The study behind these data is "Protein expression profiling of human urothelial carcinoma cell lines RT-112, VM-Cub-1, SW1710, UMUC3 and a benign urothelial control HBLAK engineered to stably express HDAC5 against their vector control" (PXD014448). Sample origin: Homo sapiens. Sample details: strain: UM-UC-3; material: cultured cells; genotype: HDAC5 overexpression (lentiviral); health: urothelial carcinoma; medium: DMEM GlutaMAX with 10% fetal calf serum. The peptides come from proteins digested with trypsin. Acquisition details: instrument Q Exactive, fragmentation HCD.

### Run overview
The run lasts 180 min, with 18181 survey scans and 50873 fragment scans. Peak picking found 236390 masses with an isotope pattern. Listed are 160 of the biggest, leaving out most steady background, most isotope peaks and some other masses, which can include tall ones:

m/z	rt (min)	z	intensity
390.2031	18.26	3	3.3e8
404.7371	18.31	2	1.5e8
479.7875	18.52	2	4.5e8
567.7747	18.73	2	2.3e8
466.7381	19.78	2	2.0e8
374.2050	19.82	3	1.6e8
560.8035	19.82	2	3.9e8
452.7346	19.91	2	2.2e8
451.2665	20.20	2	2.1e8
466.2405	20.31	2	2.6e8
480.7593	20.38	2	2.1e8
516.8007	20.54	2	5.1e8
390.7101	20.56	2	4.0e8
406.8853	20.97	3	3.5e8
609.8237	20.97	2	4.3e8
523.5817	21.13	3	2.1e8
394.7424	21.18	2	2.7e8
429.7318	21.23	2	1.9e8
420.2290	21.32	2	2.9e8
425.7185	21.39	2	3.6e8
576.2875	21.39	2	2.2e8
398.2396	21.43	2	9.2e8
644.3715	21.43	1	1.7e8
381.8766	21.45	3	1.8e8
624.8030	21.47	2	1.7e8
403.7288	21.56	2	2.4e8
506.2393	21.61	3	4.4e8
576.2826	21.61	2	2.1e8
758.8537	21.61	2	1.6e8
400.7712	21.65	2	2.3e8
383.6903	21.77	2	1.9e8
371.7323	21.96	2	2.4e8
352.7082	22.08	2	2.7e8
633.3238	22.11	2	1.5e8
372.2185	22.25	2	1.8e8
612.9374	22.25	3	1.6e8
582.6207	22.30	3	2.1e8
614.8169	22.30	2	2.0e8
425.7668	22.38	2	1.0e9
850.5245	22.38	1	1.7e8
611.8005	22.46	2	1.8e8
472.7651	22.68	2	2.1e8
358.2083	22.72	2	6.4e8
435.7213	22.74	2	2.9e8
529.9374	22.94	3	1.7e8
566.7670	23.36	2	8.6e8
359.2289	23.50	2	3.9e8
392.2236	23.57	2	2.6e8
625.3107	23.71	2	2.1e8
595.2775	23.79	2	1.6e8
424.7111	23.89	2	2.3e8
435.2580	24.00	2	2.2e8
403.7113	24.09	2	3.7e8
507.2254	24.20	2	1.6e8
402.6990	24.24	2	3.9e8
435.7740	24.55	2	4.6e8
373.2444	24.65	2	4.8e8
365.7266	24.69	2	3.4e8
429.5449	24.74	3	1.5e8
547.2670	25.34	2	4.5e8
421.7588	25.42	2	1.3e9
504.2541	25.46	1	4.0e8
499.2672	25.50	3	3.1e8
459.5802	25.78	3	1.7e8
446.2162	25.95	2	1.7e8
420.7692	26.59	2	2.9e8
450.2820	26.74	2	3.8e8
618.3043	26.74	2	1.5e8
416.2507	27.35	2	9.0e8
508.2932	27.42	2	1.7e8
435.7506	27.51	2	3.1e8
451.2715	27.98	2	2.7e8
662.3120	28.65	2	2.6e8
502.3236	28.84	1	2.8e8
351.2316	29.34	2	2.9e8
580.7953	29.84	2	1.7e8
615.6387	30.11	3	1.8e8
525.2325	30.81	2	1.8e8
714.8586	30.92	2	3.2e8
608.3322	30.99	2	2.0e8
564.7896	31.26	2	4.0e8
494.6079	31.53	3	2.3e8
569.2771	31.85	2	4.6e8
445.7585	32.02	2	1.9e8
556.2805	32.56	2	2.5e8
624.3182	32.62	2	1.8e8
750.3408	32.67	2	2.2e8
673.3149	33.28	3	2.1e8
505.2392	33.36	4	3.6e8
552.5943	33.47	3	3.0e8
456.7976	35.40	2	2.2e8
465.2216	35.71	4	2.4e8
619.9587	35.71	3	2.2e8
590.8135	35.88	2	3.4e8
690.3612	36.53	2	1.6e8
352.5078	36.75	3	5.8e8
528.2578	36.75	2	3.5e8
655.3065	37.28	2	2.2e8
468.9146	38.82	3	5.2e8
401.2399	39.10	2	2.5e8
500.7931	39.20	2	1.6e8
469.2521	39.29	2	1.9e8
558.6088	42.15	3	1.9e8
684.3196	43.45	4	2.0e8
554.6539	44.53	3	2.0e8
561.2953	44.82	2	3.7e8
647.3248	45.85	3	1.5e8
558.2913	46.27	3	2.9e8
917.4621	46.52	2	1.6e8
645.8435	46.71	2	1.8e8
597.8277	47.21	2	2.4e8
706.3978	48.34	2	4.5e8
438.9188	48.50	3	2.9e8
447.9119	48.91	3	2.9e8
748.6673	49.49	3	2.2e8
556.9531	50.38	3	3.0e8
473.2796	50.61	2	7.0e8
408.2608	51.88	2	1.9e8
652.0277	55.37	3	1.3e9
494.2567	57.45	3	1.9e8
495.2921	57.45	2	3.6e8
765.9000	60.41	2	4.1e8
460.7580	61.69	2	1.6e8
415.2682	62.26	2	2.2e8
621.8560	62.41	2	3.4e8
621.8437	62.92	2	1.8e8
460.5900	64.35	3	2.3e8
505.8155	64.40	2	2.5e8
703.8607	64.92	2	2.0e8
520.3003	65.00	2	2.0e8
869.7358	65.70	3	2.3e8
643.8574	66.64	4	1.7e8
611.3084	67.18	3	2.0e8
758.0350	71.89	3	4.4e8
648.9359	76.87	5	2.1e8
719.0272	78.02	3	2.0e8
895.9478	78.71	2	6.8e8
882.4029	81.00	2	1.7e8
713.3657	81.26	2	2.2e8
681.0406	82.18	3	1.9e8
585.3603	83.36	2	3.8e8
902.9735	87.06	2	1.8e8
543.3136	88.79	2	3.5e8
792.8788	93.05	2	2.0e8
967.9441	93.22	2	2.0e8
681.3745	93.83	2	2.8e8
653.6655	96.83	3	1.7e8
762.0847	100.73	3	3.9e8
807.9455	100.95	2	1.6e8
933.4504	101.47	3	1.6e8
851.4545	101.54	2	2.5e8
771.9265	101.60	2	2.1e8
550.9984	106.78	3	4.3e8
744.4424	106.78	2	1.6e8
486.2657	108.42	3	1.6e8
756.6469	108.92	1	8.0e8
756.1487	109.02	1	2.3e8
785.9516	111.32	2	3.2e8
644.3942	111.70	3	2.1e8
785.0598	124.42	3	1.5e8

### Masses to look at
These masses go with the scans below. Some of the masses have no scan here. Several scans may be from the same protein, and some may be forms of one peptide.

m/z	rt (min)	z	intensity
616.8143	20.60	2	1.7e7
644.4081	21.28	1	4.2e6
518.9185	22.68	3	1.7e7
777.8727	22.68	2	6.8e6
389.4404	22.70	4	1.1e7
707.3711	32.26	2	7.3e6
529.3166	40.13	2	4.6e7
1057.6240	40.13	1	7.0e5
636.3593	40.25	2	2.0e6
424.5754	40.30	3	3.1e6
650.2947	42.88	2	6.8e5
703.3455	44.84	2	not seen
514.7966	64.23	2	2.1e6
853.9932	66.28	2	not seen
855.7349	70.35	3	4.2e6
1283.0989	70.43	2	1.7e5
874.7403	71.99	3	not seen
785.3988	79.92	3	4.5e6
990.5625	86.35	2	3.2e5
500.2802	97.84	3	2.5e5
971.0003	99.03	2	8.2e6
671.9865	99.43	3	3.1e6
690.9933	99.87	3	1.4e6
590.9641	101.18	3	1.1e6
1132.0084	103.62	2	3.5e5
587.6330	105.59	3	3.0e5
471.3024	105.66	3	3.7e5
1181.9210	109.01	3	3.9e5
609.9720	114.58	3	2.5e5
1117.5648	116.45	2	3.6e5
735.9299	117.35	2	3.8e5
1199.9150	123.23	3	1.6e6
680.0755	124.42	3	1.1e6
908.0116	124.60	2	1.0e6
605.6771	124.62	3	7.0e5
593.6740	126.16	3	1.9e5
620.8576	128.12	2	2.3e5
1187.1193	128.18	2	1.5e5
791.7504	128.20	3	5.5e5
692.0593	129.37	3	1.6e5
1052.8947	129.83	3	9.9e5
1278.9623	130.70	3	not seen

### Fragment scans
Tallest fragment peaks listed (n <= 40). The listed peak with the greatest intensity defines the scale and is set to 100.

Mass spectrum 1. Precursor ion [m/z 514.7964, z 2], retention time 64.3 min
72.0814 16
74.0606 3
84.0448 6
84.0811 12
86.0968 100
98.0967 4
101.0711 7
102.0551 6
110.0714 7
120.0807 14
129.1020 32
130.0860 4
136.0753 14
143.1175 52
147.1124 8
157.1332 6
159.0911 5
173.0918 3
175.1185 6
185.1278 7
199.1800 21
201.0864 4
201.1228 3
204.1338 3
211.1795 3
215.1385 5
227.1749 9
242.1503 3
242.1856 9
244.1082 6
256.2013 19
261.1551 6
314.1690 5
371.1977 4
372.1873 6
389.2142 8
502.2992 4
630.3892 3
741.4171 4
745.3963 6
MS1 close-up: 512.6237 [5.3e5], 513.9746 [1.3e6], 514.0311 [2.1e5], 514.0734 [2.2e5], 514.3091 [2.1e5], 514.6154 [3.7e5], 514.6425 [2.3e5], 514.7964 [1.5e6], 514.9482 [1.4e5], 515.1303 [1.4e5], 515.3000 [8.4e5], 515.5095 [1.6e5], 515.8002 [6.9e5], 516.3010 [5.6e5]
Leading candidate: [Carbamidomethyl]-LLGWIQNK (prob. 0.65)
Protein: Filamin-A (FLNA, P21333) (or a close relative), if the peptide is right
Peak identities:
86.0968 immonium L/I
143.1175 a1
129.1020 y1-18
256.2013 a2
84.0811 immonium K-17
147.1124 y1
389.2142 y3
101.0711 immonium Q
261.1551 y2
745.3963 y6
244.1082 GW internal
84.0448 immonium Q-17
372.1873 y3-17
159.0911 immonium W
130.0860 y1-17
502.2992 y4
242.1503 IQ internal

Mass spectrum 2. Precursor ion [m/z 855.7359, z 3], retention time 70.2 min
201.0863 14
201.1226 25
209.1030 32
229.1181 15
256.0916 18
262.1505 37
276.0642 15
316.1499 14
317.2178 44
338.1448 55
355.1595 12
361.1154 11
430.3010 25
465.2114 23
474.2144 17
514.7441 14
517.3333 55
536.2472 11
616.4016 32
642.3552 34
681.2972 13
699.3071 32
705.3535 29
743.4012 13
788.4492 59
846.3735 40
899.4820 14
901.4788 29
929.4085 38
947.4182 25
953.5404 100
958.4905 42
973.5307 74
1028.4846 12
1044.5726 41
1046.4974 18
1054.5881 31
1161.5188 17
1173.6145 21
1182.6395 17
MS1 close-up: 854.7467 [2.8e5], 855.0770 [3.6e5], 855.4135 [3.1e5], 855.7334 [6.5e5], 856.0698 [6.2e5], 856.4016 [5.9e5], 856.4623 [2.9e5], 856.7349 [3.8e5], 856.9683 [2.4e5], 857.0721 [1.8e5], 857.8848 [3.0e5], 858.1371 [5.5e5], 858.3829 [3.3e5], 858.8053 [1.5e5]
Leading candidate: AHEPTYFTVDC[Carbamidomethyl]AEAGQGDVSIGIK (prob. 0.99)
Protein: Filamin-A (FLNA, P21333)
Peak identities:
973.5307 y10
788.4492 y8
517.3333 y5
338.1448 b3
317.2178 y3
1044.5726 y11
846.3735 b7
929.4085 b8-18
699.3071 b6
209.1030 b2
616.4016 y6
201.1226 TV internal
947.4182 b8
430.3010 y4
465.2114 b8-18^2+
1173.6145 y12
1046.4974 b9
1161.5188 b10
474.2144 b8^2+
276.0642 DC[Carbamidomethyl] internal
899.4820 y9-17
514.7441 b9-18^2+
316.1499 TVD internal
201.0863 AE internal
681.2972 b6-18
1028.4846 b9-18
361.1154 C[Carbamidomethyl]AE internal
536.2472 b5

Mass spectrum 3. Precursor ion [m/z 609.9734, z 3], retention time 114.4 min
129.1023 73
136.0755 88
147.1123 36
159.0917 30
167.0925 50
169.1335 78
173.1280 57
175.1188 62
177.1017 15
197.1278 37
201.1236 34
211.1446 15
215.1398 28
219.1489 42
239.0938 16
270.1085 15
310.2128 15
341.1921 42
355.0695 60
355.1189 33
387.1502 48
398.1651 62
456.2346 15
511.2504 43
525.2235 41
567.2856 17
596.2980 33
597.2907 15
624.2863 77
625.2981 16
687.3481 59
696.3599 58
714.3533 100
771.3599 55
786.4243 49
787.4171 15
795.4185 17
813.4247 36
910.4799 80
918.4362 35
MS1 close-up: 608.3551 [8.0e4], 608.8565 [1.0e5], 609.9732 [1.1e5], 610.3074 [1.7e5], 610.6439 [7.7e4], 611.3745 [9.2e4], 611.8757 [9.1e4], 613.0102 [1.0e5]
Leading candidate: [Carbamidomethyl]-HC[Carbamidomethyl]LGVFFPVFAYASR (prob. 0.80) / H[Carbamidomethyl]C[Carbamidomethyl]LGVFFPVFAYASR (prob. 0.10)
Protein: Condensin complex subunit 3 (NCAPG, Q9BPX3)
Peak identities under the best match:
714.3533 y6
136.0755 immonium Y
910.4799 y8
169.1335 PV-28 internal
624.2863 b5
175.1188 y1
771.3599 b6
167.0925 a1
525.2235 b4
197.1278 PV internal
813.4247 y7
918.4362 b7
596.2980 a5
355.1189 b2
795.4185 y7-18
567.2856 y5

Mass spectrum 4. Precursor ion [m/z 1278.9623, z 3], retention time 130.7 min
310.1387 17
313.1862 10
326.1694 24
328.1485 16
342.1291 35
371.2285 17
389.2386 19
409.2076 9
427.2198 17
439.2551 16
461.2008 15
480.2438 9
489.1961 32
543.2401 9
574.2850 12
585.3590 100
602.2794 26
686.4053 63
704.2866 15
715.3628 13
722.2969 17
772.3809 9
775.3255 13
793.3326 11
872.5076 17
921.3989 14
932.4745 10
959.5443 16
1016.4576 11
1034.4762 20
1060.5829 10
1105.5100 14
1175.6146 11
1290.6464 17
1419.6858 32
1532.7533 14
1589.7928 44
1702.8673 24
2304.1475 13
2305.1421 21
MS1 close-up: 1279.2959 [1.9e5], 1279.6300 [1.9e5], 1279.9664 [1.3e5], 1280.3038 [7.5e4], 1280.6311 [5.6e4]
Leading candidate: SYDDQLAQIAPETVPEDFILGIEDDTSSVTPVELK (prob. 0.99)
Protein: Mitochondrial assembly of ribosomal large subunit protein 1 (MALSU1, Q96EH3)
Peak identities:
585.3590 y5
686.4053 y6
1589.7928 y15
342.1291 PED internal
489.1961 PEDF internal
1419.6858 y13
602.2794 PEDFI internal
1702.8673 y16
326.1694 VPE internal
2305.1421 y21 isotope
1034.4762 b9
389.2386 y3
427.2198 PETV internal
371.2285 y3-18
872.5076 y8
1290.6464 y12
310.1387 PET-18 internal
722.2969 b6
328.1485 PET internal
439.2551 PVEL internal
959.5443 y9
704.2866 b6-18
921.3989 b8
1532.7533 y14
1105.5100 b10
715.3628 PEDFIL internal
2304.1475 y21
775.3255 b7-18
1175.6146 y11
793.3326 b7
1016.4576 b9-18
313.1862 QLA internal
1060.5829 y10

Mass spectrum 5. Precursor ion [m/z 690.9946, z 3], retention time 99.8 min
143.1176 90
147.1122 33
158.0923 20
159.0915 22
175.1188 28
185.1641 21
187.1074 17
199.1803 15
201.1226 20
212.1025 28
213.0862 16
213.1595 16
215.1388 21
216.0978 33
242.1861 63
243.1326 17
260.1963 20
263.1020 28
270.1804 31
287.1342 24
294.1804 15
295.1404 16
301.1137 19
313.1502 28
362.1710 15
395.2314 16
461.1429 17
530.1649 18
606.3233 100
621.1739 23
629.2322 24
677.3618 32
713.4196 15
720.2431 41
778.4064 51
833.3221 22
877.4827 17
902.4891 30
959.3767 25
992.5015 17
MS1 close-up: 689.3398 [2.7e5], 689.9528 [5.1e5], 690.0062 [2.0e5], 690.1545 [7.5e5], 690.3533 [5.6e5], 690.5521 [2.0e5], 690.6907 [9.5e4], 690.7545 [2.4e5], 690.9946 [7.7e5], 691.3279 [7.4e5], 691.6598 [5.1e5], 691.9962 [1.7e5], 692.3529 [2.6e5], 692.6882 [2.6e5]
Leading candidate: [Carbamidomethyl]-GADC[Carbamidomethyl]C[Carbamidomethyl]VLVFDVTAPNTFK (prob. 0.75)
Protein: Ras-related protein Rab-7a (RAB7A, P51149), if the peptide is right
Peak identities:
606.3233 y5
778.4064 y7
720.2431 b6
147.1122 y1
677.3618 y6
313.1502 PNT internal
621.1739 b5
833.3221 b7
158.0923 a2
301.1137 b3
992.5015 y9
877.4827 y8
461.1429 b4
395.2314 y3
295.1404 PNT-18 internal
294.1804 y2
362.1710 VFD internal

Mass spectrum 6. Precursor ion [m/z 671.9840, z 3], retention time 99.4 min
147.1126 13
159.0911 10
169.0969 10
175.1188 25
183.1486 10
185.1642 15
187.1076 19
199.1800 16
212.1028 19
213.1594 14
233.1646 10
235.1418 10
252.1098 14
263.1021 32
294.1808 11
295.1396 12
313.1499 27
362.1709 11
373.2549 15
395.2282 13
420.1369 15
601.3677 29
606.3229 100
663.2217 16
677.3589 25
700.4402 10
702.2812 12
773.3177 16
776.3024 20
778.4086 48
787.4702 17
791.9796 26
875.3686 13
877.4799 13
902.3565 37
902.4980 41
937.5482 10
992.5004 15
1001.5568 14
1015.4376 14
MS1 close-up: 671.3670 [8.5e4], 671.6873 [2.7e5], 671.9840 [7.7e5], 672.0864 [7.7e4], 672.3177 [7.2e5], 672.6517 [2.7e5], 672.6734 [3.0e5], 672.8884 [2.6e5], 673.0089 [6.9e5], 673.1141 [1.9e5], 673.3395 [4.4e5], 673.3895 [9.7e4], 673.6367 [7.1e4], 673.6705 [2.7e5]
Leading candidate: GADC[Carbamidomethyl]C[Carbamidomethyl]VLVFDVTAPNTFK (prob. 0.99)
Protein: Ras-related protein Rab-7a (RAB7A, P51149)
Peak identities:
606.3229 y5
778.4086 y7
313.1499 PNT internal
677.3589 y6
776.3024 b7
663.2217 b6
992.5004 y9
420.1369 C[Carbamidomethyl]C[Carbamidomethyl]V internal
875.3686 b8
147.1126 y1
877.4799 y8
395.2282 y3
295.1396 PNT-18 internal
362.1709 VFD internal
294.1808 y2

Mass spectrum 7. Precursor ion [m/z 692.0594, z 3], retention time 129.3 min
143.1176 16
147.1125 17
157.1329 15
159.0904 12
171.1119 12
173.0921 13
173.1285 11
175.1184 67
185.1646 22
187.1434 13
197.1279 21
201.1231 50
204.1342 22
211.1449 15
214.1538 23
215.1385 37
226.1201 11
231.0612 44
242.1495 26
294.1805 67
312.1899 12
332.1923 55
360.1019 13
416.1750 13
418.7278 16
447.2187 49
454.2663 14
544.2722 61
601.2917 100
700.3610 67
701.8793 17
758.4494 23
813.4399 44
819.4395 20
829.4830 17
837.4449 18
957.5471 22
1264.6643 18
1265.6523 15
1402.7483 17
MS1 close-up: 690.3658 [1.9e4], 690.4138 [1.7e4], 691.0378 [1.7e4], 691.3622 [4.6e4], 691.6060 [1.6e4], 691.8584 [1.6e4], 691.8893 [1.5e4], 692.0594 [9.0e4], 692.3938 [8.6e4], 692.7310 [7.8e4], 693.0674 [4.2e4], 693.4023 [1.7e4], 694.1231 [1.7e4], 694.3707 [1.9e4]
Leading candidate: QIITFFSPLTILVGPN[Deamidated]GAGK (prob. 0.99)
Protein: DNA repair protein RAD50 (RAD50, Q92878)
Peak identities:
601.2917 y7
294.1805 PLT-18 internal
700.3610 y8
544.2722 y6
332.1923 y4
447.2187 y5
813.4399 y9
215.1385 IT internal
242.1495 b2
214.1538 a2
204.1342 y2
197.1279 IT-18 internal
819.4395 b7-18
837.4449 b7
147.1125 y1
211.1449 PL internal
187.1434 IT-28 internal
312.1899 PLT internal

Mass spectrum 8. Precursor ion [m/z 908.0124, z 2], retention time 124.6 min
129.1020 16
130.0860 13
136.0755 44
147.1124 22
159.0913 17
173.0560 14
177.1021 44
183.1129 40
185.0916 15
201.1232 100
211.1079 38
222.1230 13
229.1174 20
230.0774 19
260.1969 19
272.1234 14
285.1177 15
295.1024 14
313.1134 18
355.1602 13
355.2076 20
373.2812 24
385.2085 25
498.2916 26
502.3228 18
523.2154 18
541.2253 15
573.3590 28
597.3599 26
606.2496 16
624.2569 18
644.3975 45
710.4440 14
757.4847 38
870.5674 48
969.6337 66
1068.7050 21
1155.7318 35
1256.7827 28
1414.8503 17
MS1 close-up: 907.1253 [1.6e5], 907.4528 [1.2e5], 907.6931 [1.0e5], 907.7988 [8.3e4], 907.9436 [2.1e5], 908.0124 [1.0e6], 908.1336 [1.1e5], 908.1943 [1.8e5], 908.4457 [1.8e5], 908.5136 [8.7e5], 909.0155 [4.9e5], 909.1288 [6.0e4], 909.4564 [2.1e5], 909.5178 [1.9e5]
Leading candidate: EVGDGTTSVVIIAAELLK (prob. 0.99)
Protein: T-complex protein 1 subunit alpha (TCP1, P17987)
Peak identities:
201.1232 a2
969.6337 y9
870.5674 y8
644.3975 y6
757.4847 y7
211.1079 b2-18
1155.7318 y11
1256.7827 y12
573.3590 y5
385.2085 IAAE internal
373.2812 y3
147.1124 y1
1068.7050 y10
229.1174 b2
260.1969 y2
230.0774 GDG internal
502.3228 y4
1414.8503 y14
129.1020 y1-18
541.2253 b6-18
272.1234 VGD internal
173.0560 GD internal
130.0860 y1-17

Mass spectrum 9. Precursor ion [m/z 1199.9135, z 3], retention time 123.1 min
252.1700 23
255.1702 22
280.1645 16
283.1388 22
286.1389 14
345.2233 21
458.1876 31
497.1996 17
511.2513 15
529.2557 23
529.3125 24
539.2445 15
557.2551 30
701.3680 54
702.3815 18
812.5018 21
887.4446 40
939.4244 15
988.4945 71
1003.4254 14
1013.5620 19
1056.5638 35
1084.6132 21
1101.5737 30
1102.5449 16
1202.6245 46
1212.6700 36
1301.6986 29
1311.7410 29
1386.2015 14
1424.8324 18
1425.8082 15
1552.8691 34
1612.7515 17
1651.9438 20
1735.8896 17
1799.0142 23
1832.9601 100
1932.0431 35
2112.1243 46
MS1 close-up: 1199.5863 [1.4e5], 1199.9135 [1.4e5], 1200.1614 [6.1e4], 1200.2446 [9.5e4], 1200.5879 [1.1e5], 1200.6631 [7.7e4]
Leading candidate: none found

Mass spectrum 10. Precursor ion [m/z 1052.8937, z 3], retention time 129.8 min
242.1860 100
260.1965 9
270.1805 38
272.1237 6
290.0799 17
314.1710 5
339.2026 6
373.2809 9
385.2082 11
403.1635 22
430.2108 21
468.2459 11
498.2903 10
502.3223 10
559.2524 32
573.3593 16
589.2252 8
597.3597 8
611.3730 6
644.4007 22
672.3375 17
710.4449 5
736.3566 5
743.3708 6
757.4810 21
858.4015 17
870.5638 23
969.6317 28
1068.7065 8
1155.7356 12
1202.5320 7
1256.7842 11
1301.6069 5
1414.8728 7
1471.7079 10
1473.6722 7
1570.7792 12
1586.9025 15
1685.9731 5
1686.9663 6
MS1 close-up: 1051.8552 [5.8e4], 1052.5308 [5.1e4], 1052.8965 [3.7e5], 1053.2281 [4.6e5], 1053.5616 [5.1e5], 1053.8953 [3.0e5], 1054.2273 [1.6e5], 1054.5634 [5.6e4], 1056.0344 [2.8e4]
Against scan 8, the neutral mass is about 1341.65 Da heavier. The peaks in common include that scan's y5, y6, y7, y8, y9, y10, y11 and y12. Moved by the same mass: that scan's b2 to 1570.7792 (b13 here).
Leading candidate: [Carbamidomethyl]-VLC[Carbamidomethyl]ELADLQDKEVGDGTTSVVIIAAELLK (prob. 0.75)
Protein: T-complex protein 1 subunit alpha (TCP1, P17987), if the peptide is right
Peak identities:
242.1860 a2
270.1805 b2
559.2524 b4
969.6317 y9
870.5638 y8
403.1635 LC[Carbamidomethyl]E internal
644.4007 y6
430.2108 b3
757.4810 y7
290.0799 C[Carbamidomethyl]E internal
858.4015 b7
672.3375 b5
573.3593 y5
1586.9025 y16
1570.7792 b13
1155.7356 y11
1256.7842 y12
385.2082 IAAE internal
502.3223 y4
1471.7079 b12
260.1965 y2
373.2809 y3
1068.7065 y10
1686.9663 y17 isotope
743.3708 b6
272.1237 VGD internal
314.1710 ELA internal
736.3566 b12^2+
1685.9731 y17

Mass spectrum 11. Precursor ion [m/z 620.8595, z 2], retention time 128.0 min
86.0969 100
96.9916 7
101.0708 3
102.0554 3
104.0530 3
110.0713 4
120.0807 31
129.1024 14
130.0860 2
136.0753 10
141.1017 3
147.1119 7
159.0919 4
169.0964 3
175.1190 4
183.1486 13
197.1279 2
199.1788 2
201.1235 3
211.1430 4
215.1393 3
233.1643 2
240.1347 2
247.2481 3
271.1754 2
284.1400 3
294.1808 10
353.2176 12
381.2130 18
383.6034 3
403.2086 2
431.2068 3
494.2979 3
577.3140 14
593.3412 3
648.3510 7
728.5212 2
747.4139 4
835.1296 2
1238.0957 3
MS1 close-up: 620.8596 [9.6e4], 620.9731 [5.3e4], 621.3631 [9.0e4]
Leading candidate: [Gln->pyro-Glu]-QGVLLVAPWFK (prob. 0.99)
Protein: Solute carrier family 23 member 2 (SLC23A2, Q9UGH3)
Peak identities:
86.0969 immonium L/I
120.0807 immonium F
381.2130 b4
129.1024 y1-18
577.3140 y4
353.2176 a4
294.1808 y2
147.1119 y1
648.3510 y5
159.0919 immonium W
747.4139 y6
431.2068 PWF internal
494.2979 b5
169.0964 AP internal
141.1017 AP-28 internal
284.1400 PW internal
101.0708 immonium Q
130.0860 y1-17
240.1347 a3

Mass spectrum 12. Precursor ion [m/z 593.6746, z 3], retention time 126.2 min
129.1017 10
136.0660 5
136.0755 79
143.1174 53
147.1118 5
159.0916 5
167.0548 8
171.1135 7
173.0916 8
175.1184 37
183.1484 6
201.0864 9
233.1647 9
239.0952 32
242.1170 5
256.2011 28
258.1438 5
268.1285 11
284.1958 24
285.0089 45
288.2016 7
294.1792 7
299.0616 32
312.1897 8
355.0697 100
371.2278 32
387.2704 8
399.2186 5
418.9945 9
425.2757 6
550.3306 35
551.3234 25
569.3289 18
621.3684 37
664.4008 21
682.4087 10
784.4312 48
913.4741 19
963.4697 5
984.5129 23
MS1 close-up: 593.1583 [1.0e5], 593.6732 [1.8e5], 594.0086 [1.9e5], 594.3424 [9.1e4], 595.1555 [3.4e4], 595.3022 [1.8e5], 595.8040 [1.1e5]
Leading candidate: [Carbamidomethyl]-IISPTLLAEYAYVLR (prob. 0.90)
Protein: tRNA (guanine-N(7)-)-methyltransferase (METTL1, Q9UBP6)
Peak identities:
136.0755 immonium Y
143.1174 a1
784.4312 y6
621.3684 y5
175.1184 y1
550.3306 y4
371.2278 b3
256.2011 a2
284.1958 b2
984.5129 y8
664.4008 b6-18
913.4741 y7
569.3289 b5
682.4087 b6
201.0864 AE internal
312.1897 PTL internal
387.2704 y3
173.0916 AE-28 internal
294.1792 PTL-18 internal
171.1135 b1
288.2016 y2
425.2757 PTLL internal

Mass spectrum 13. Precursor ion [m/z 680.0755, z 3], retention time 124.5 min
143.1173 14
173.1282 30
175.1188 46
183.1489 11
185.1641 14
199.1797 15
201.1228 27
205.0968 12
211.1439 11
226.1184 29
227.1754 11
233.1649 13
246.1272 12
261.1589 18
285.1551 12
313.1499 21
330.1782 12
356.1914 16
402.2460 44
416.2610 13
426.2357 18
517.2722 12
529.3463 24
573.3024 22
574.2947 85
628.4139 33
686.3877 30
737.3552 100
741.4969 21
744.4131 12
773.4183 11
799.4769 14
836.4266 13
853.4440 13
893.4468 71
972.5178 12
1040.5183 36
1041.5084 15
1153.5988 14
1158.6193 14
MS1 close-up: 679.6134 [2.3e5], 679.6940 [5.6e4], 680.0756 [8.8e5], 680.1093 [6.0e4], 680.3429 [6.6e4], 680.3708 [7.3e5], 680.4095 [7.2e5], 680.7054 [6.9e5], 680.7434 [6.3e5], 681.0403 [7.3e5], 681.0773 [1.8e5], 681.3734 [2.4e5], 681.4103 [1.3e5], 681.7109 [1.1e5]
Leading candidate: IPSLIKDGLSC[Carbamidomethyl]LIVLLQR (prob. 0.90)
Protein: HEAT repeat-containing protein 1 (HEATR1, Q9H583)
Peak identities:
175.1188 y1
628.4139 y5
529.3463 y4
741.4969 y6
416.2610 y3
183.1489 a2
211.1439 b2

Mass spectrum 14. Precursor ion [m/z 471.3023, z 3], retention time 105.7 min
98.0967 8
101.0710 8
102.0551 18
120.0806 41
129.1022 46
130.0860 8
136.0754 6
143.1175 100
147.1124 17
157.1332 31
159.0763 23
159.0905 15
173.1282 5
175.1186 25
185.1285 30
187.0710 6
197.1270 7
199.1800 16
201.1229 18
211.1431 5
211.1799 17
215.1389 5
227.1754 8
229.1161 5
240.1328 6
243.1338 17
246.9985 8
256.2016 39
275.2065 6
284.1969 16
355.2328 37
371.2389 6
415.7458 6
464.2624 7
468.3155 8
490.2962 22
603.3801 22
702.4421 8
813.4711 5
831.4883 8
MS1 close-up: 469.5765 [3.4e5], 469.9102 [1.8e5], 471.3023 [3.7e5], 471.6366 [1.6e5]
Leading candidate: [Carbamidomethyl]-LIALLEVLSQKK (prob. 0.75)
Protein: Filamin-A (FLNA, P21333), if the peptide is right
Peak identities:
143.1175 a1
129.1022 y1-18
256.2016 a2
355.2328 b3
157.1332 IA-28 internal
185.1285 IA internal
490.2962 y4
603.3801 y5
201.1229 LS internal
102.0551 immonium E
243.1338 LE internal
147.1124 y1
284.1969 b2
199.1800 LL-28 internal
468.3155 b4
831.4883 y7
227.1754 LL internal
101.0710 immonium Q
130.0860 y1-17
702.4421 y6
275.2065 y2
215.1389 LE-28 internal
229.1161 EV internal
173.1282 LS-28 internal

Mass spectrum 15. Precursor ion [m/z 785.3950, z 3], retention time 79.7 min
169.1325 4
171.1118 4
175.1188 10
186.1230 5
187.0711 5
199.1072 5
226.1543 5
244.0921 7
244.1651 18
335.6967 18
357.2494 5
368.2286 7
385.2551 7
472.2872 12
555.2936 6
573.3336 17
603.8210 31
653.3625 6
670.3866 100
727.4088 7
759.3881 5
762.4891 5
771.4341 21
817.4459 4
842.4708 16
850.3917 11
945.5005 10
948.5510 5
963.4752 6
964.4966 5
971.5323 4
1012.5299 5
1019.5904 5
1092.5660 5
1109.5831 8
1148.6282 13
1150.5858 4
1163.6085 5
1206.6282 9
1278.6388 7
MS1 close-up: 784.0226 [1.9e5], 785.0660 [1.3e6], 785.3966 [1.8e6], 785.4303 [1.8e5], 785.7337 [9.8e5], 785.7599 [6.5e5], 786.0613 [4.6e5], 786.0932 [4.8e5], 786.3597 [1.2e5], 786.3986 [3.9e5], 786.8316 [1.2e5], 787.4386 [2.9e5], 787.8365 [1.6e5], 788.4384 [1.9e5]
Leading candidate: [Acetyl]-GAGSYTIM[Oxidation]VLFADQATPTSPIR (prob. 0.35)
Protein: Filamin-A (FLNA, P21333), if the peptide is right
Peak identities:
670.3866 y6
771.4341 y7
335.6967 y6^2+
573.3336 y5
842.4708 y8
472.2872 y4
175.1188 y1
244.0921 DQ internal
385.2551 y3
368.2286 y3-17
653.3625 y6-17
187.0711 AD internal
199.1072 TP internal
171.1118 TP-28 internal

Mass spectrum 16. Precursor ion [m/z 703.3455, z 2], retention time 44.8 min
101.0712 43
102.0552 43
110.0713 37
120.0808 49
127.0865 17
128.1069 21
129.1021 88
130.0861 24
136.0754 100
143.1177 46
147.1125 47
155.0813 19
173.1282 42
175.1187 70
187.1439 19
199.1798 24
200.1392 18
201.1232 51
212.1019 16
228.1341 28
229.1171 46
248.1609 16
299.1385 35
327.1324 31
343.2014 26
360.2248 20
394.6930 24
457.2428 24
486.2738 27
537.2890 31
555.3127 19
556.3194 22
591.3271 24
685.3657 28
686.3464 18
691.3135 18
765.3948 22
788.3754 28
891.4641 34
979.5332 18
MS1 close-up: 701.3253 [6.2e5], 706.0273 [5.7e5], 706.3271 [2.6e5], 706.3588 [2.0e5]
Leading candidate: unidentified

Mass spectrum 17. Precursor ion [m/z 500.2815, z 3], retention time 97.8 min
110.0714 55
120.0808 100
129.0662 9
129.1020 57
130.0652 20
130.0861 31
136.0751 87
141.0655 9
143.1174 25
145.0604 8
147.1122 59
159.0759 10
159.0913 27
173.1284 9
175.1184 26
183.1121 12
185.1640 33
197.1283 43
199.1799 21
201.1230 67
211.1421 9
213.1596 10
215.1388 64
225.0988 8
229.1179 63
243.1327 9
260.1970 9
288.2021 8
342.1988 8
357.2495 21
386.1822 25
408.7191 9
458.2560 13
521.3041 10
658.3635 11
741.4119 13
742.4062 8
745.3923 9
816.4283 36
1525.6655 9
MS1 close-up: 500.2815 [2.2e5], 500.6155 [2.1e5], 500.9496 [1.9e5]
Leading candidate: ELLDLVASHFNLK (prob. 0.99)
Protein: FERM domain-containing protein 4A (FRMD4A, Q9P2Q2) (or a close relative)
Peak identities:
120.0808 immonium F
215.1388 a2
147.1122 y1
129.1020 y1-18
110.0714 immonium H
816.4283 y7
130.0861 y1-17
458.2560 y8^2+
658.3635 y5
521.3041 y4
260.1970 y2
243.1327 b2
745.3923 y6
408.7191 y7^2+
342.1988 LLD internal

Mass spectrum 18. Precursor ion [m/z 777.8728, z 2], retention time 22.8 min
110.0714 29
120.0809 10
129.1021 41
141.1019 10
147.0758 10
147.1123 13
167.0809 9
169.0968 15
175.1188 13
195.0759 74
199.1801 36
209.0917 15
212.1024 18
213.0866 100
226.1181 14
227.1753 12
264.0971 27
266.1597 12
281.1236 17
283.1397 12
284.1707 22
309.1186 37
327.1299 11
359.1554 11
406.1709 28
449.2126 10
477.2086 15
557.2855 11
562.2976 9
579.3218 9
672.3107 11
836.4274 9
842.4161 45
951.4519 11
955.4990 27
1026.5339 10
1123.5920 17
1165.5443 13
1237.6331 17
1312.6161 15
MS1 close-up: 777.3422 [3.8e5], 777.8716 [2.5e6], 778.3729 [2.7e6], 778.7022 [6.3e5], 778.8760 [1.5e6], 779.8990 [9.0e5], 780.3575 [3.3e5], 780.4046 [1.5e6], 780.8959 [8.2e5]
Leading candidate: NKFDVDAADEKFR (prob. 0.90)
Protein: 5'-3' exoribonuclease 2 (XRN2, Q9H0D6)
Peak identities:
1312.6161 y11
226.1181 b2-17
175.1188 y1
1165.5443 y10
951.4519 y8
120.0809 immonium F
836.4274 y7
562.2976 y4-17
579.3218 y4

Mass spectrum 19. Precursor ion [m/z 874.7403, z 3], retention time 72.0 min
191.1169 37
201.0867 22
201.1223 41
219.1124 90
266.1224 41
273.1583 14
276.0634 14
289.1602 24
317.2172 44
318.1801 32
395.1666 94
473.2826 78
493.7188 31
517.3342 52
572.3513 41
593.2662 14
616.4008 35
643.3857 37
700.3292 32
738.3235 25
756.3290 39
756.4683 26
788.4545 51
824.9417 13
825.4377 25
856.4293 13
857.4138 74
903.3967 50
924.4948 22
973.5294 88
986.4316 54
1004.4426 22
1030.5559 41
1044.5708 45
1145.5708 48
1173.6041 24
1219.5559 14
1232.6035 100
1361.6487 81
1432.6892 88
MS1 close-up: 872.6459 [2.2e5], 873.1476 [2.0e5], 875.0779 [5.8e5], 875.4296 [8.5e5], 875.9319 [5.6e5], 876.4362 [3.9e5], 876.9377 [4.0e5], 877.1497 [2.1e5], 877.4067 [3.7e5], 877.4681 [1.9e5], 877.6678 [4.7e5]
Against scan 2, the neutral mass is about 57.01 Da heavier. Recurring here: that scan's y3, y5, y6, y8, y10, y11 and y12. Shifted by that mass: scan 2's b2 to 266.1224, b3 to 395.1666, b5 to 593.2662, b6 to 756.3290, b7 to 903.3967.
Leading candidate: [Carbamidomethyl]-AHEPTYFTVDC[Carbamidomethyl]AEAGQGDVSIGIK (prob. 0.70)
Protein: Filamin-A (FLNA, P21333), if the peptide is right
Peak identities:
395.1666 b3
973.5294 y10
986.4316 b8-18
517.3342 y5
788.4545 y8
903.3967 b7
1044.5708 y11
317.2172 y3
266.1224 b2
201.1223 TV internal
756.3290 b6
616.4008 y6
493.7188 b8-18^2+
738.3235 b6-18
1173.6041 y12
1004.4426 b8
201.0867 AE internal
276.0634 DC[Carbamidomethyl] internal
593.2662 b5

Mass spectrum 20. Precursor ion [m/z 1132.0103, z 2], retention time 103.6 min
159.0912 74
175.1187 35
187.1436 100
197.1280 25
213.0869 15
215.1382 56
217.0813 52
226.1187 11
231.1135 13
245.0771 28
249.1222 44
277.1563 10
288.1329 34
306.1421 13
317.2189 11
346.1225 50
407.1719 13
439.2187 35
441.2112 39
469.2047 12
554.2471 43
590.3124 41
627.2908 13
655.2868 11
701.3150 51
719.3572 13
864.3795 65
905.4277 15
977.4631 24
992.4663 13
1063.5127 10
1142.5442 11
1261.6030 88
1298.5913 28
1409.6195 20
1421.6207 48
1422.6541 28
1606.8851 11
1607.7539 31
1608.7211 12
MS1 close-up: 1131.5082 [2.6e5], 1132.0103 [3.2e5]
Leading candidate: none found

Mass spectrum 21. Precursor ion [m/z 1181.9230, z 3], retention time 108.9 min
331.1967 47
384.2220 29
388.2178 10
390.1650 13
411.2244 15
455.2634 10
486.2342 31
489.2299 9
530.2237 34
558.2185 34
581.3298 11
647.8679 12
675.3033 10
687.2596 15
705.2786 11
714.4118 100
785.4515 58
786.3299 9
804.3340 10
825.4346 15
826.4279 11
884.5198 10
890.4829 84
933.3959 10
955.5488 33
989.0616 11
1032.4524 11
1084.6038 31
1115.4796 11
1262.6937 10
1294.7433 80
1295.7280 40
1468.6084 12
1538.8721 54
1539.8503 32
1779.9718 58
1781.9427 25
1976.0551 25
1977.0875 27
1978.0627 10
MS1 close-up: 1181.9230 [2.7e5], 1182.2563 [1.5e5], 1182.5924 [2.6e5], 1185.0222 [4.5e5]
Leading candidate: EEGPYEVEVTYDGVPVPGSPFPLEAVAPTK[Carboxymethyl]PSK (prob. 0.35)
Protein: Filamin-A (FLNA, P21333), if the peptide is right
Peak identities:
331.1967 y3
1295.7280 y12
558.2185 b5-18
1539.8503 y14
486.2342 PGSPF internal
1977.0875 y19
411.2244 PLEA internal
687.2596 b6-18
390.1650 PYE internal
1468.6084 b13
1032.4524 b9
1115.4796 b10-18
989.0616 y19^2+
581.3298 PLEAVA internal
705.2786 b6
933.3959 b8
804.3340 b7
786.3299 b7-18

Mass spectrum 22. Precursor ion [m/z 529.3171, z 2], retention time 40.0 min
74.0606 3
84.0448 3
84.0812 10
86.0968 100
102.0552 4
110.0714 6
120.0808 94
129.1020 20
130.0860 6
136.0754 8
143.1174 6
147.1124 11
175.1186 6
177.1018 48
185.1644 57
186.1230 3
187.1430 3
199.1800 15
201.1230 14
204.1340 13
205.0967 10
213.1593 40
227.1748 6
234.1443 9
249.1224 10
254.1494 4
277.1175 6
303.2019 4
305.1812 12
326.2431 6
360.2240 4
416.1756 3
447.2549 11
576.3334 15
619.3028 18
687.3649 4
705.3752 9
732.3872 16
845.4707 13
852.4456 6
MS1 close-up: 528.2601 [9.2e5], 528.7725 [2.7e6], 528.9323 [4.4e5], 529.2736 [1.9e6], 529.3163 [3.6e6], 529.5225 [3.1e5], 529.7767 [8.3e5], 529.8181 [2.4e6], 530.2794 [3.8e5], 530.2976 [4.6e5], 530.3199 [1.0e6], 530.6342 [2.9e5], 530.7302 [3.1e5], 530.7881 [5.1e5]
Leading candidate: VIILGDSGVGK (prob. 0.99)
Protein: Ras-related protein Rab-7a (RAB7A, P51149)
Peak identities:
86.0968 immonium L/I
185.1644 a2
213.1593 b2
129.1020 y1-18
619.3028 y7
732.3872 y8
199.1800 II-28 internal
845.4707 y9
204.1340 y2
447.2549 y5
147.1124 y1
84.0812 immonium K-17
326.2431 b3
130.0860 y1-17
227.1748 II internal
360.2240 y4
303.2019 y3
186.1230 y2-18

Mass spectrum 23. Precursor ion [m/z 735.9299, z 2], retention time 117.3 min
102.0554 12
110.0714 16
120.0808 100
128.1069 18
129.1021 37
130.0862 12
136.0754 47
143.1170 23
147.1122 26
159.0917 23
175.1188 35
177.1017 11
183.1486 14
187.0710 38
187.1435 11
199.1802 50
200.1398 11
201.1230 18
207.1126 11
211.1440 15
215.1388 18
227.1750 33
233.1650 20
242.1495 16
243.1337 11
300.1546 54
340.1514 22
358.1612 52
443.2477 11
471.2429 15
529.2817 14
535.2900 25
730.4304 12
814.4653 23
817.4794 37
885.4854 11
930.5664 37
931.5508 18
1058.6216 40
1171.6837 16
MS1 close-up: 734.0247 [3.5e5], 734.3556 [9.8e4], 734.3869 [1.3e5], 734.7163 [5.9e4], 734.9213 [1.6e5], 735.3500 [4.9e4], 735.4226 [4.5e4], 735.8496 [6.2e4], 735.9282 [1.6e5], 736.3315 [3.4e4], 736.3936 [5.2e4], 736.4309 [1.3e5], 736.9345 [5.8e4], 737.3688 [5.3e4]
Leading candidate: DALIQLSEIVLTR (prob. 0.99)
Protein: All trans-polyprenyl-diphosphate synthase PDSS1 (PDSS1, Q5T2R2)
Peak identities:
300.1546 b3
1058.6216 y9
187.0710 b2
930.5664 y8
817.4794 y7
175.1188 y1
102.0554 immonium E
443.2477 LSEI internal

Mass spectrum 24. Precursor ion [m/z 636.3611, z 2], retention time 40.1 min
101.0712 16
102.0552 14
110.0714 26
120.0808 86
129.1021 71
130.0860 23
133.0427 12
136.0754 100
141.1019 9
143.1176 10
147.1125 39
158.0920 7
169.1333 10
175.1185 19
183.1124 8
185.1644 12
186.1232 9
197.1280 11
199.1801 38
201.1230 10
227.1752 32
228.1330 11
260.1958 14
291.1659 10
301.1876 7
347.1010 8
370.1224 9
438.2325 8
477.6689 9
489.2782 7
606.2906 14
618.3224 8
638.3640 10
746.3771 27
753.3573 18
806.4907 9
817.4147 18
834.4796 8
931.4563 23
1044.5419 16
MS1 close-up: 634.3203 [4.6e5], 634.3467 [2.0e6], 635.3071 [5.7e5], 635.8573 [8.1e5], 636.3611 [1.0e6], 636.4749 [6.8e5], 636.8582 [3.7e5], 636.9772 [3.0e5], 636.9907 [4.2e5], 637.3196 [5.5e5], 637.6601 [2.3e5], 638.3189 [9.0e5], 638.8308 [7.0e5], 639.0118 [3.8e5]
Leading candidate: ILLNAGAEINSR at M+1 (prob. 0.90)
Peak identities:
199.1801 a2
227.1752 b2
746.3771 y7
931.4563 y9
175.1185 y1
817.4147 y8
1044.5419 y10
102.0552 immonium E
618.3224 y5
158.0920 y1-17
489.2782 y4

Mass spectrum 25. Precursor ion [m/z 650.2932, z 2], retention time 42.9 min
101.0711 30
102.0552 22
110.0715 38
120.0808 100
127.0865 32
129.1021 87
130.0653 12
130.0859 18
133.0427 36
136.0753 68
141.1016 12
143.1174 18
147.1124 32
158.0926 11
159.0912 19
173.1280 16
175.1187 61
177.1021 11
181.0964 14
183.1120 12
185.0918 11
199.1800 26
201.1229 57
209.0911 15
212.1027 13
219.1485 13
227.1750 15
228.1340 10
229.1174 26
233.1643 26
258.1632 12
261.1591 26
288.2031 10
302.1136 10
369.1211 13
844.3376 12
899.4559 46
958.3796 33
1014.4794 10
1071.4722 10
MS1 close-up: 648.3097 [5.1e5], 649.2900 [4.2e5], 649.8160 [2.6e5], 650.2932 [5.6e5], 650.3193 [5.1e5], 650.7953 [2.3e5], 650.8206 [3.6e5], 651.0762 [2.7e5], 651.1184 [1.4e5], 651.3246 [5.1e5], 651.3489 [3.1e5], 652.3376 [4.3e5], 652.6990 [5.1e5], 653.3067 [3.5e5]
Leading candidate: DLINC[Carbamidomethyl]C[Carbamidomethyl]YVSR (prob. 0.90)
Protein: F-box only protein 3 (FBXO3, Q9UK99)
Peak identities:
136.0753 immonium Y
175.1187 y1
201.1229 a2
133.0427 immonium C(cam)
958.3796 y7
229.1174 b2
844.3376 y6
158.0926 y1-17
1071.4722 y8

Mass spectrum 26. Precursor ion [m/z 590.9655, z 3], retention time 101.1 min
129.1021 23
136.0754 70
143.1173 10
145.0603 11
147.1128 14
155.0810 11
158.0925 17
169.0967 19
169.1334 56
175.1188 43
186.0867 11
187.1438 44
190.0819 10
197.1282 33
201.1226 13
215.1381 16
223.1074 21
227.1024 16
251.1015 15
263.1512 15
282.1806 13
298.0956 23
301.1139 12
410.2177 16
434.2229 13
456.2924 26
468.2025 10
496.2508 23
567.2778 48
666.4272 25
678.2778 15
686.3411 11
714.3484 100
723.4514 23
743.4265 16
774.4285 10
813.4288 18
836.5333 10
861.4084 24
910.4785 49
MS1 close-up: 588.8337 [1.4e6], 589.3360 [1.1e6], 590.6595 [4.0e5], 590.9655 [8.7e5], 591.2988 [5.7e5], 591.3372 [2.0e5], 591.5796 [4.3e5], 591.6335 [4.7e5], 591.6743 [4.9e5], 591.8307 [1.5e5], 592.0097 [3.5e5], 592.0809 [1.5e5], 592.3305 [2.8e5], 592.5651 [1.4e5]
Leading candidate: HC[Carbamidomethyl]LGVFFPVFAYASR (prob. 0.99)
Protein: Condensin complex subunit 3 (NCAPG, Q9BPX3)
Peak identities:
136.0754 immonium Y
169.1334 PV-28 internal
910.4785 y8
567.2778 b5
175.1188 y1
197.1282 PV internal
861.4084 b7
298.0956 b2
496.2508 y4
813.4288 y7
158.0925 y1-17
468.2025 b4

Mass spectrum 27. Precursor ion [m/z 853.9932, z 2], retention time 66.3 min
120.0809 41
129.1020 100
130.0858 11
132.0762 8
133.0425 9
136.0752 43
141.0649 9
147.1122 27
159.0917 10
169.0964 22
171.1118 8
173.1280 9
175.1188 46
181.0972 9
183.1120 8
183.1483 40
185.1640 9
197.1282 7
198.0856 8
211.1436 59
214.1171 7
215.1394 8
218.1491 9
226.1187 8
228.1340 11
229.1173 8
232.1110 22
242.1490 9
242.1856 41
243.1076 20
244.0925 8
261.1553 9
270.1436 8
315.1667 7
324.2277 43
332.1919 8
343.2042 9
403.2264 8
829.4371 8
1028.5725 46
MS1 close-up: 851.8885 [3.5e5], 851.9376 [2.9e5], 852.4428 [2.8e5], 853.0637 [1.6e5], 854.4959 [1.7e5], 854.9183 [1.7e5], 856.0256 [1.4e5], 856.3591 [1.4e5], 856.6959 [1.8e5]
Leading candidate: LPILNQPSTQIVANAK (prob. 0.90)
Protein: Perilipin-2 (PLIN2, Q99541)
Peak identities:
129.1020 y1-18
211.1436 b2
1028.5725 y10
324.2277 b3
183.1483 a2
147.1122 y1
130.0858 y1-17
218.1491 y2
403.2264 y4
332.1919 y3
315.1667 y3-17

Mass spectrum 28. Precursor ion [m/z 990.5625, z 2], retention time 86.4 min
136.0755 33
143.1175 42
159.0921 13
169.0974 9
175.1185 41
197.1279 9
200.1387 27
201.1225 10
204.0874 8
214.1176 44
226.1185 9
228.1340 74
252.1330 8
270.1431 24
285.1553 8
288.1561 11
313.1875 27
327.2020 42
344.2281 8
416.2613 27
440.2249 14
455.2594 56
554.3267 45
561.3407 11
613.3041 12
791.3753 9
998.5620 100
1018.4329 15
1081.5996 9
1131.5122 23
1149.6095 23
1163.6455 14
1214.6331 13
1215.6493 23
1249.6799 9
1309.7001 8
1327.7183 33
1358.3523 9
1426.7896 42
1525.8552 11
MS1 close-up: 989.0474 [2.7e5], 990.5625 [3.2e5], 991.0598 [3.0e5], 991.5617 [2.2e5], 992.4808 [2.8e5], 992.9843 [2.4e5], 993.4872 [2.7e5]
Leading candidate: [Carbamidomethyl]-LGVQVVITDPEKLDQIR (prob. 0.75)
Protein: T-complex protein 1 subunit alpha (TCP1, P17987), if the peptide is right
Peak identities:
998.5620 y8
228.1340 b2
455.2594 b4
554.3267 b5
327.2020 b3
1426.7896 y12
143.1175 a1
175.1185 y1
1327.7183 y11
416.2613 y3
200.1387 a2
1214.6331 y10
1525.8552 y13
285.1553 GVQ internal
1309.7001 y11-18

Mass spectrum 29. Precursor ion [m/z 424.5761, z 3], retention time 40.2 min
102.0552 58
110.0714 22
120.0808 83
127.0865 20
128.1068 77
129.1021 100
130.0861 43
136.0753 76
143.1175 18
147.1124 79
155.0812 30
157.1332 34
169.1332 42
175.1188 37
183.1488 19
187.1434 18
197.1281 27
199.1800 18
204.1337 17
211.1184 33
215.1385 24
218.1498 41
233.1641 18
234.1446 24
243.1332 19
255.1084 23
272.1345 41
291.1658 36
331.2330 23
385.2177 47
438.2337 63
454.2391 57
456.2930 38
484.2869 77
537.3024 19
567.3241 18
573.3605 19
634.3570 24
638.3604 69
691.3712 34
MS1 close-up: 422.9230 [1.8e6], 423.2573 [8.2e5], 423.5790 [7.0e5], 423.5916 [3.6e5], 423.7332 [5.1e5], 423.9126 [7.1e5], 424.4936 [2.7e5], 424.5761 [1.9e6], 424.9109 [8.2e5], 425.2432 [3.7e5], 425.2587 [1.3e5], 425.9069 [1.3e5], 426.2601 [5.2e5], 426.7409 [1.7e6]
Leading candidate: DRLVPGPVFGSK (prob. 0.99)
Protein: Vesicular integral-membrane protein VIP36 (LMAN2, Q12907)
Peak identities:
129.1021 y1-18
120.0808 immonium F
147.1124 y1
484.2869 b4
638.3604 b6
438.2337 y4
385.2177 b3
130.0861 y1-17
169.1332 VP-28 internal
272.1345 b2
456.2930 a4
291.1658 y3
691.3712 y7
155.0812 PG internal
197.1281 VP internal
234.1446 y2
634.3570 y6
255.1084 b2-17
127.0865 PG-28 internal
537.3024 y5
Likely also present: ARPELEELLAK, charge 3, m/z 423.58; its peaks: y2 218.1498, y3 331.2330, b4 454.2391, b5 567.3241, y5 573.3605

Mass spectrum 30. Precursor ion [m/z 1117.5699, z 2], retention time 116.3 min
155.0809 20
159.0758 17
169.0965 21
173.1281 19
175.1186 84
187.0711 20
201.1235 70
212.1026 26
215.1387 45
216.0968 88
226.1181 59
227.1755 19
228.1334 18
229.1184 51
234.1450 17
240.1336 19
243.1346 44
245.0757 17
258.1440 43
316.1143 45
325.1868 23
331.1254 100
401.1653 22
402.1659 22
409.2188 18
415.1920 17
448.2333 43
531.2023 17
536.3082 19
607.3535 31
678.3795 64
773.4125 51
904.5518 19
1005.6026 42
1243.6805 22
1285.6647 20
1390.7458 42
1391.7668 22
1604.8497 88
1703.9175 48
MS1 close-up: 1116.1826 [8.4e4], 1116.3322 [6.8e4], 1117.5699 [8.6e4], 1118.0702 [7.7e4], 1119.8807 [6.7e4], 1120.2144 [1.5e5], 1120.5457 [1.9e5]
Leading candidate: DILDEEKFNVELIVQC[Carbamidomethyl]IR at M+1 (prob. 0.70)
Protein: HEAT repeat-containing protein 1 (HEATR1, Q9H583), if the peptide is right
Peak identities:
175.1186 y1
201.1235 a2
229.1184 b2
448.2333 y3
1390.7458 y11
1243.6805 y10

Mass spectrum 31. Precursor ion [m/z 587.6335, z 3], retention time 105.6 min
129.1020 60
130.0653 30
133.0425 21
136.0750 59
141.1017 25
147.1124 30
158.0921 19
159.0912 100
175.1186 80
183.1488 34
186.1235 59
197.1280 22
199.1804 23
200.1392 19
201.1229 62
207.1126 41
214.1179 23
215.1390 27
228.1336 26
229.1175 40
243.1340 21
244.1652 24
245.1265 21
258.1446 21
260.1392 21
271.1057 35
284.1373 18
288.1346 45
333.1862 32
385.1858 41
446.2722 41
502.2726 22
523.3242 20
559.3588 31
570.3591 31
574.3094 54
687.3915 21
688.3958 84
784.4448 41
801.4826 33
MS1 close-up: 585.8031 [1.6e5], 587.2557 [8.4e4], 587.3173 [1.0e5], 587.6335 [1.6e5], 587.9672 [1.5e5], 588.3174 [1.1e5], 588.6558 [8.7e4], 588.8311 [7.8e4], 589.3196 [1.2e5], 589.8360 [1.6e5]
Leading candidate: [Carbamidomethyl]-GVGTDEAC[Carbamidomethyl]LIEILASR (prob. 0.35)
Protein: Annexin A11 (ANXA11, P50995), if the peptide is right
Peak identities:
688.3958 y6
175.1186 y1
186.1235 a2
784.4448 y7-17
446.2722 y4
801.4826 y7
333.1862 y3
559.3588 y5
214.1179 b2
245.1265 y2-17
258.1446 VGT internal
133.0425 immonium C(cam)
158.0921 y1-17

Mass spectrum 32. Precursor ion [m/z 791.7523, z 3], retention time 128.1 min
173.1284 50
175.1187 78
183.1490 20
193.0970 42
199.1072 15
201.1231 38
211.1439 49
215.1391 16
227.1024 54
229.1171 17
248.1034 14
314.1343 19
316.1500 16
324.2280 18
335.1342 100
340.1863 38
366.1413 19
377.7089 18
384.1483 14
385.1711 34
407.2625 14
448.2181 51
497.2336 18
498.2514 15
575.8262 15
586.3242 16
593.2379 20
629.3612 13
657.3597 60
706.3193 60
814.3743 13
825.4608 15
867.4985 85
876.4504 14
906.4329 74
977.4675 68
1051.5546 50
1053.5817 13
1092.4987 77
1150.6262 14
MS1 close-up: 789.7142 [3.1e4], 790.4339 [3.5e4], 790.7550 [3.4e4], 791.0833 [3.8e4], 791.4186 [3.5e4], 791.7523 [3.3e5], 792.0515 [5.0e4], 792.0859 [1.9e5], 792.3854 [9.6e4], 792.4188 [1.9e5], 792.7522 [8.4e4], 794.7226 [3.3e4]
Leading candidate: FPEIVAPLLTSIDAISLEC[Carbamidomethyl]ER (prob. 0.90)
Protein: Mevalonate kinase (MVK, Q03426)
Peak identities:
867.4985 b8
175.1187 y1
1092.4987 y9
906.4329 y7
977.4675 y8
706.3193 y5
657.3597 b6
340.1863 PEI internal
593.2379 y4
324.2280 PLL internal
316.1500 SID internal
586.3242 b5
629.3612 a6

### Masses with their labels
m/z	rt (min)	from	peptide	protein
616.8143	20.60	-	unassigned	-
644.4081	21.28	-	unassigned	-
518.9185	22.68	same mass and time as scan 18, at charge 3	NKFDVDAADEKFR	XRN2
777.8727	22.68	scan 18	NKFDVDAADEKFR	XRN2
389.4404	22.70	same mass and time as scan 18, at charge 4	NKFDVDAADEKFR	XRN2
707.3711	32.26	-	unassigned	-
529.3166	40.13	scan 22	VIILGDSGVGK	RAB7A
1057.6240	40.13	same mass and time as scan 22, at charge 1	VIILGDSGVGK	RAB7A
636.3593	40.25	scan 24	ILLNAGAEINSR at M+1	-
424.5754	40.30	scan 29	DRLVPGPVFGSK	LMAN2
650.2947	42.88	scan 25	DLINC[Carbamidomethyl]C[Carbamidomethyl]YVSR	FBXO3
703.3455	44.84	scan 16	unassigned	-
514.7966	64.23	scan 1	[Carbamidomethyl]-LLGWIQNK (uncertain)	FLNA (or a close relative), if the peptide is right
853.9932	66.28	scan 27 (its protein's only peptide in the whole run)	LPILNQPSTQIVANAK	PLIN2 (rests on one peptide)
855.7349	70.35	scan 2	AHEPTYFTVDC[Carbamidomethyl]AEAGQGDVSIGIK	FLNA
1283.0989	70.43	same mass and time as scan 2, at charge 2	AHEPTYFTVDC[Carbamidomethyl]AEAGQGDVSIGIK	FLNA
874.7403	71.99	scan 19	[Carbamidomethyl]-AHEPTYFTVDC[Carbamidomethyl]AEAGQGDVSIGIK (uncertain)	FLNA, if the peptide is right
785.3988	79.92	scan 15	[Acetyl]-GAGSYTIM[Oxidation]VLFADQATPTSPIR (only a guess)	FLNA, if the peptide is right
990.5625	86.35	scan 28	[Carbamidomethyl]-LGVQVVITDPEKLDQIR (uncertain)	TCP1, if the peptide is right
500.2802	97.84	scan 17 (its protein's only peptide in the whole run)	ELLDLVASHFNLK	FRMD4A (or a close relative) (rests on one peptide)
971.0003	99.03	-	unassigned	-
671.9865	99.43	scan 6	GADC[Carbamidomethyl]C[Carbamidomethyl]VLVFDVTAPNTFK	RAB7A
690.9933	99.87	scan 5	[Carbamidomethyl]-GADC[Carbamidomethyl]C[Carbamidomethyl]VLVFDVTAPNTFK (uncertain)	RAB7A, if the peptide is right
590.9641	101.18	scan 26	HC[Carbamidomethyl]LGVFFPVFAYASR	NCAPG
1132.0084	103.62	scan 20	unassigned	-
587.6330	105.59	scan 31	[Carbamidomethyl]-GVGTDEAC[Carbamidomethyl]LIEILASR (only a guess)	ANXA11, if the peptide is right
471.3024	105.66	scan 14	[Carbamidomethyl]-LIALLEVLSQKK (uncertain)	FLNA, if the peptide is right
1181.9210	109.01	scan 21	EEGPYEVEVTYDGVPVPGSPFPLEAVAPTK[Carboxymethyl]PSK (only a guess)	FLNA, if the peptide is right
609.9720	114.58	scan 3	[Carbamidomethyl]-HC[Carbamidomethyl]LGVFFPVFAYASR (site uncertain)	NCAPG
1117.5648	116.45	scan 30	DILDEEKFNVELIVQC[Carbamidomethyl]IR at M+1 (uncertain)	HEATR1, if the peptide is right
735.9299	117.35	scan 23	DALIQLSEIVLTR	PDSS1
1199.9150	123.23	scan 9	unassigned	-
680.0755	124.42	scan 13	IPSLIKDGLSC[Carbamidomethyl]LIVLLQR	HEATR1
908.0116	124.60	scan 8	EVGDGTTSVVIIAAELLK	TCP1
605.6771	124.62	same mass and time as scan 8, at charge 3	EVGDGTTSVVIIAAELLK	TCP1
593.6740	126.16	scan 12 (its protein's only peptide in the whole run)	[Carbamidomethyl]-IISPTLLAEYAYVLR	METTL1 (rests on one peptide)
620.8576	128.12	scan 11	[Gln->pyro-Glu]-QGVLLVAPWFK	SLC23A2
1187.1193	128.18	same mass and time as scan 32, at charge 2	FPEIVAPLLTSIDAISLEC[Carbamidomethyl]ER	MVK
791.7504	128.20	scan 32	FPEIVAPLLTSIDAISLEC[Carbamidomethyl]ER	MVK
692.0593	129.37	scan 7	QIITFFSPLTILVGPN[Deamidated]GAGK	RAD50
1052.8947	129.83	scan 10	[Carbamidomethyl]-VLC[Carbamidomethyl]ELADLQDKEVGDGTTSVVIIAAELLK (uncertain)	TCP1, if the peptide is right
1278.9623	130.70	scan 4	SYDDQLAQIAPETVPEDFILGIEDDTSSVTPVELK	MALSU1

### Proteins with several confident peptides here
- Scans 6 and 22: 2 peptides of Ras-related protein Rab-7a (RAB7A, P51149). These scans cover residues 11-21 and 80-97 of its 207 residues. Scan 5 may belong here too.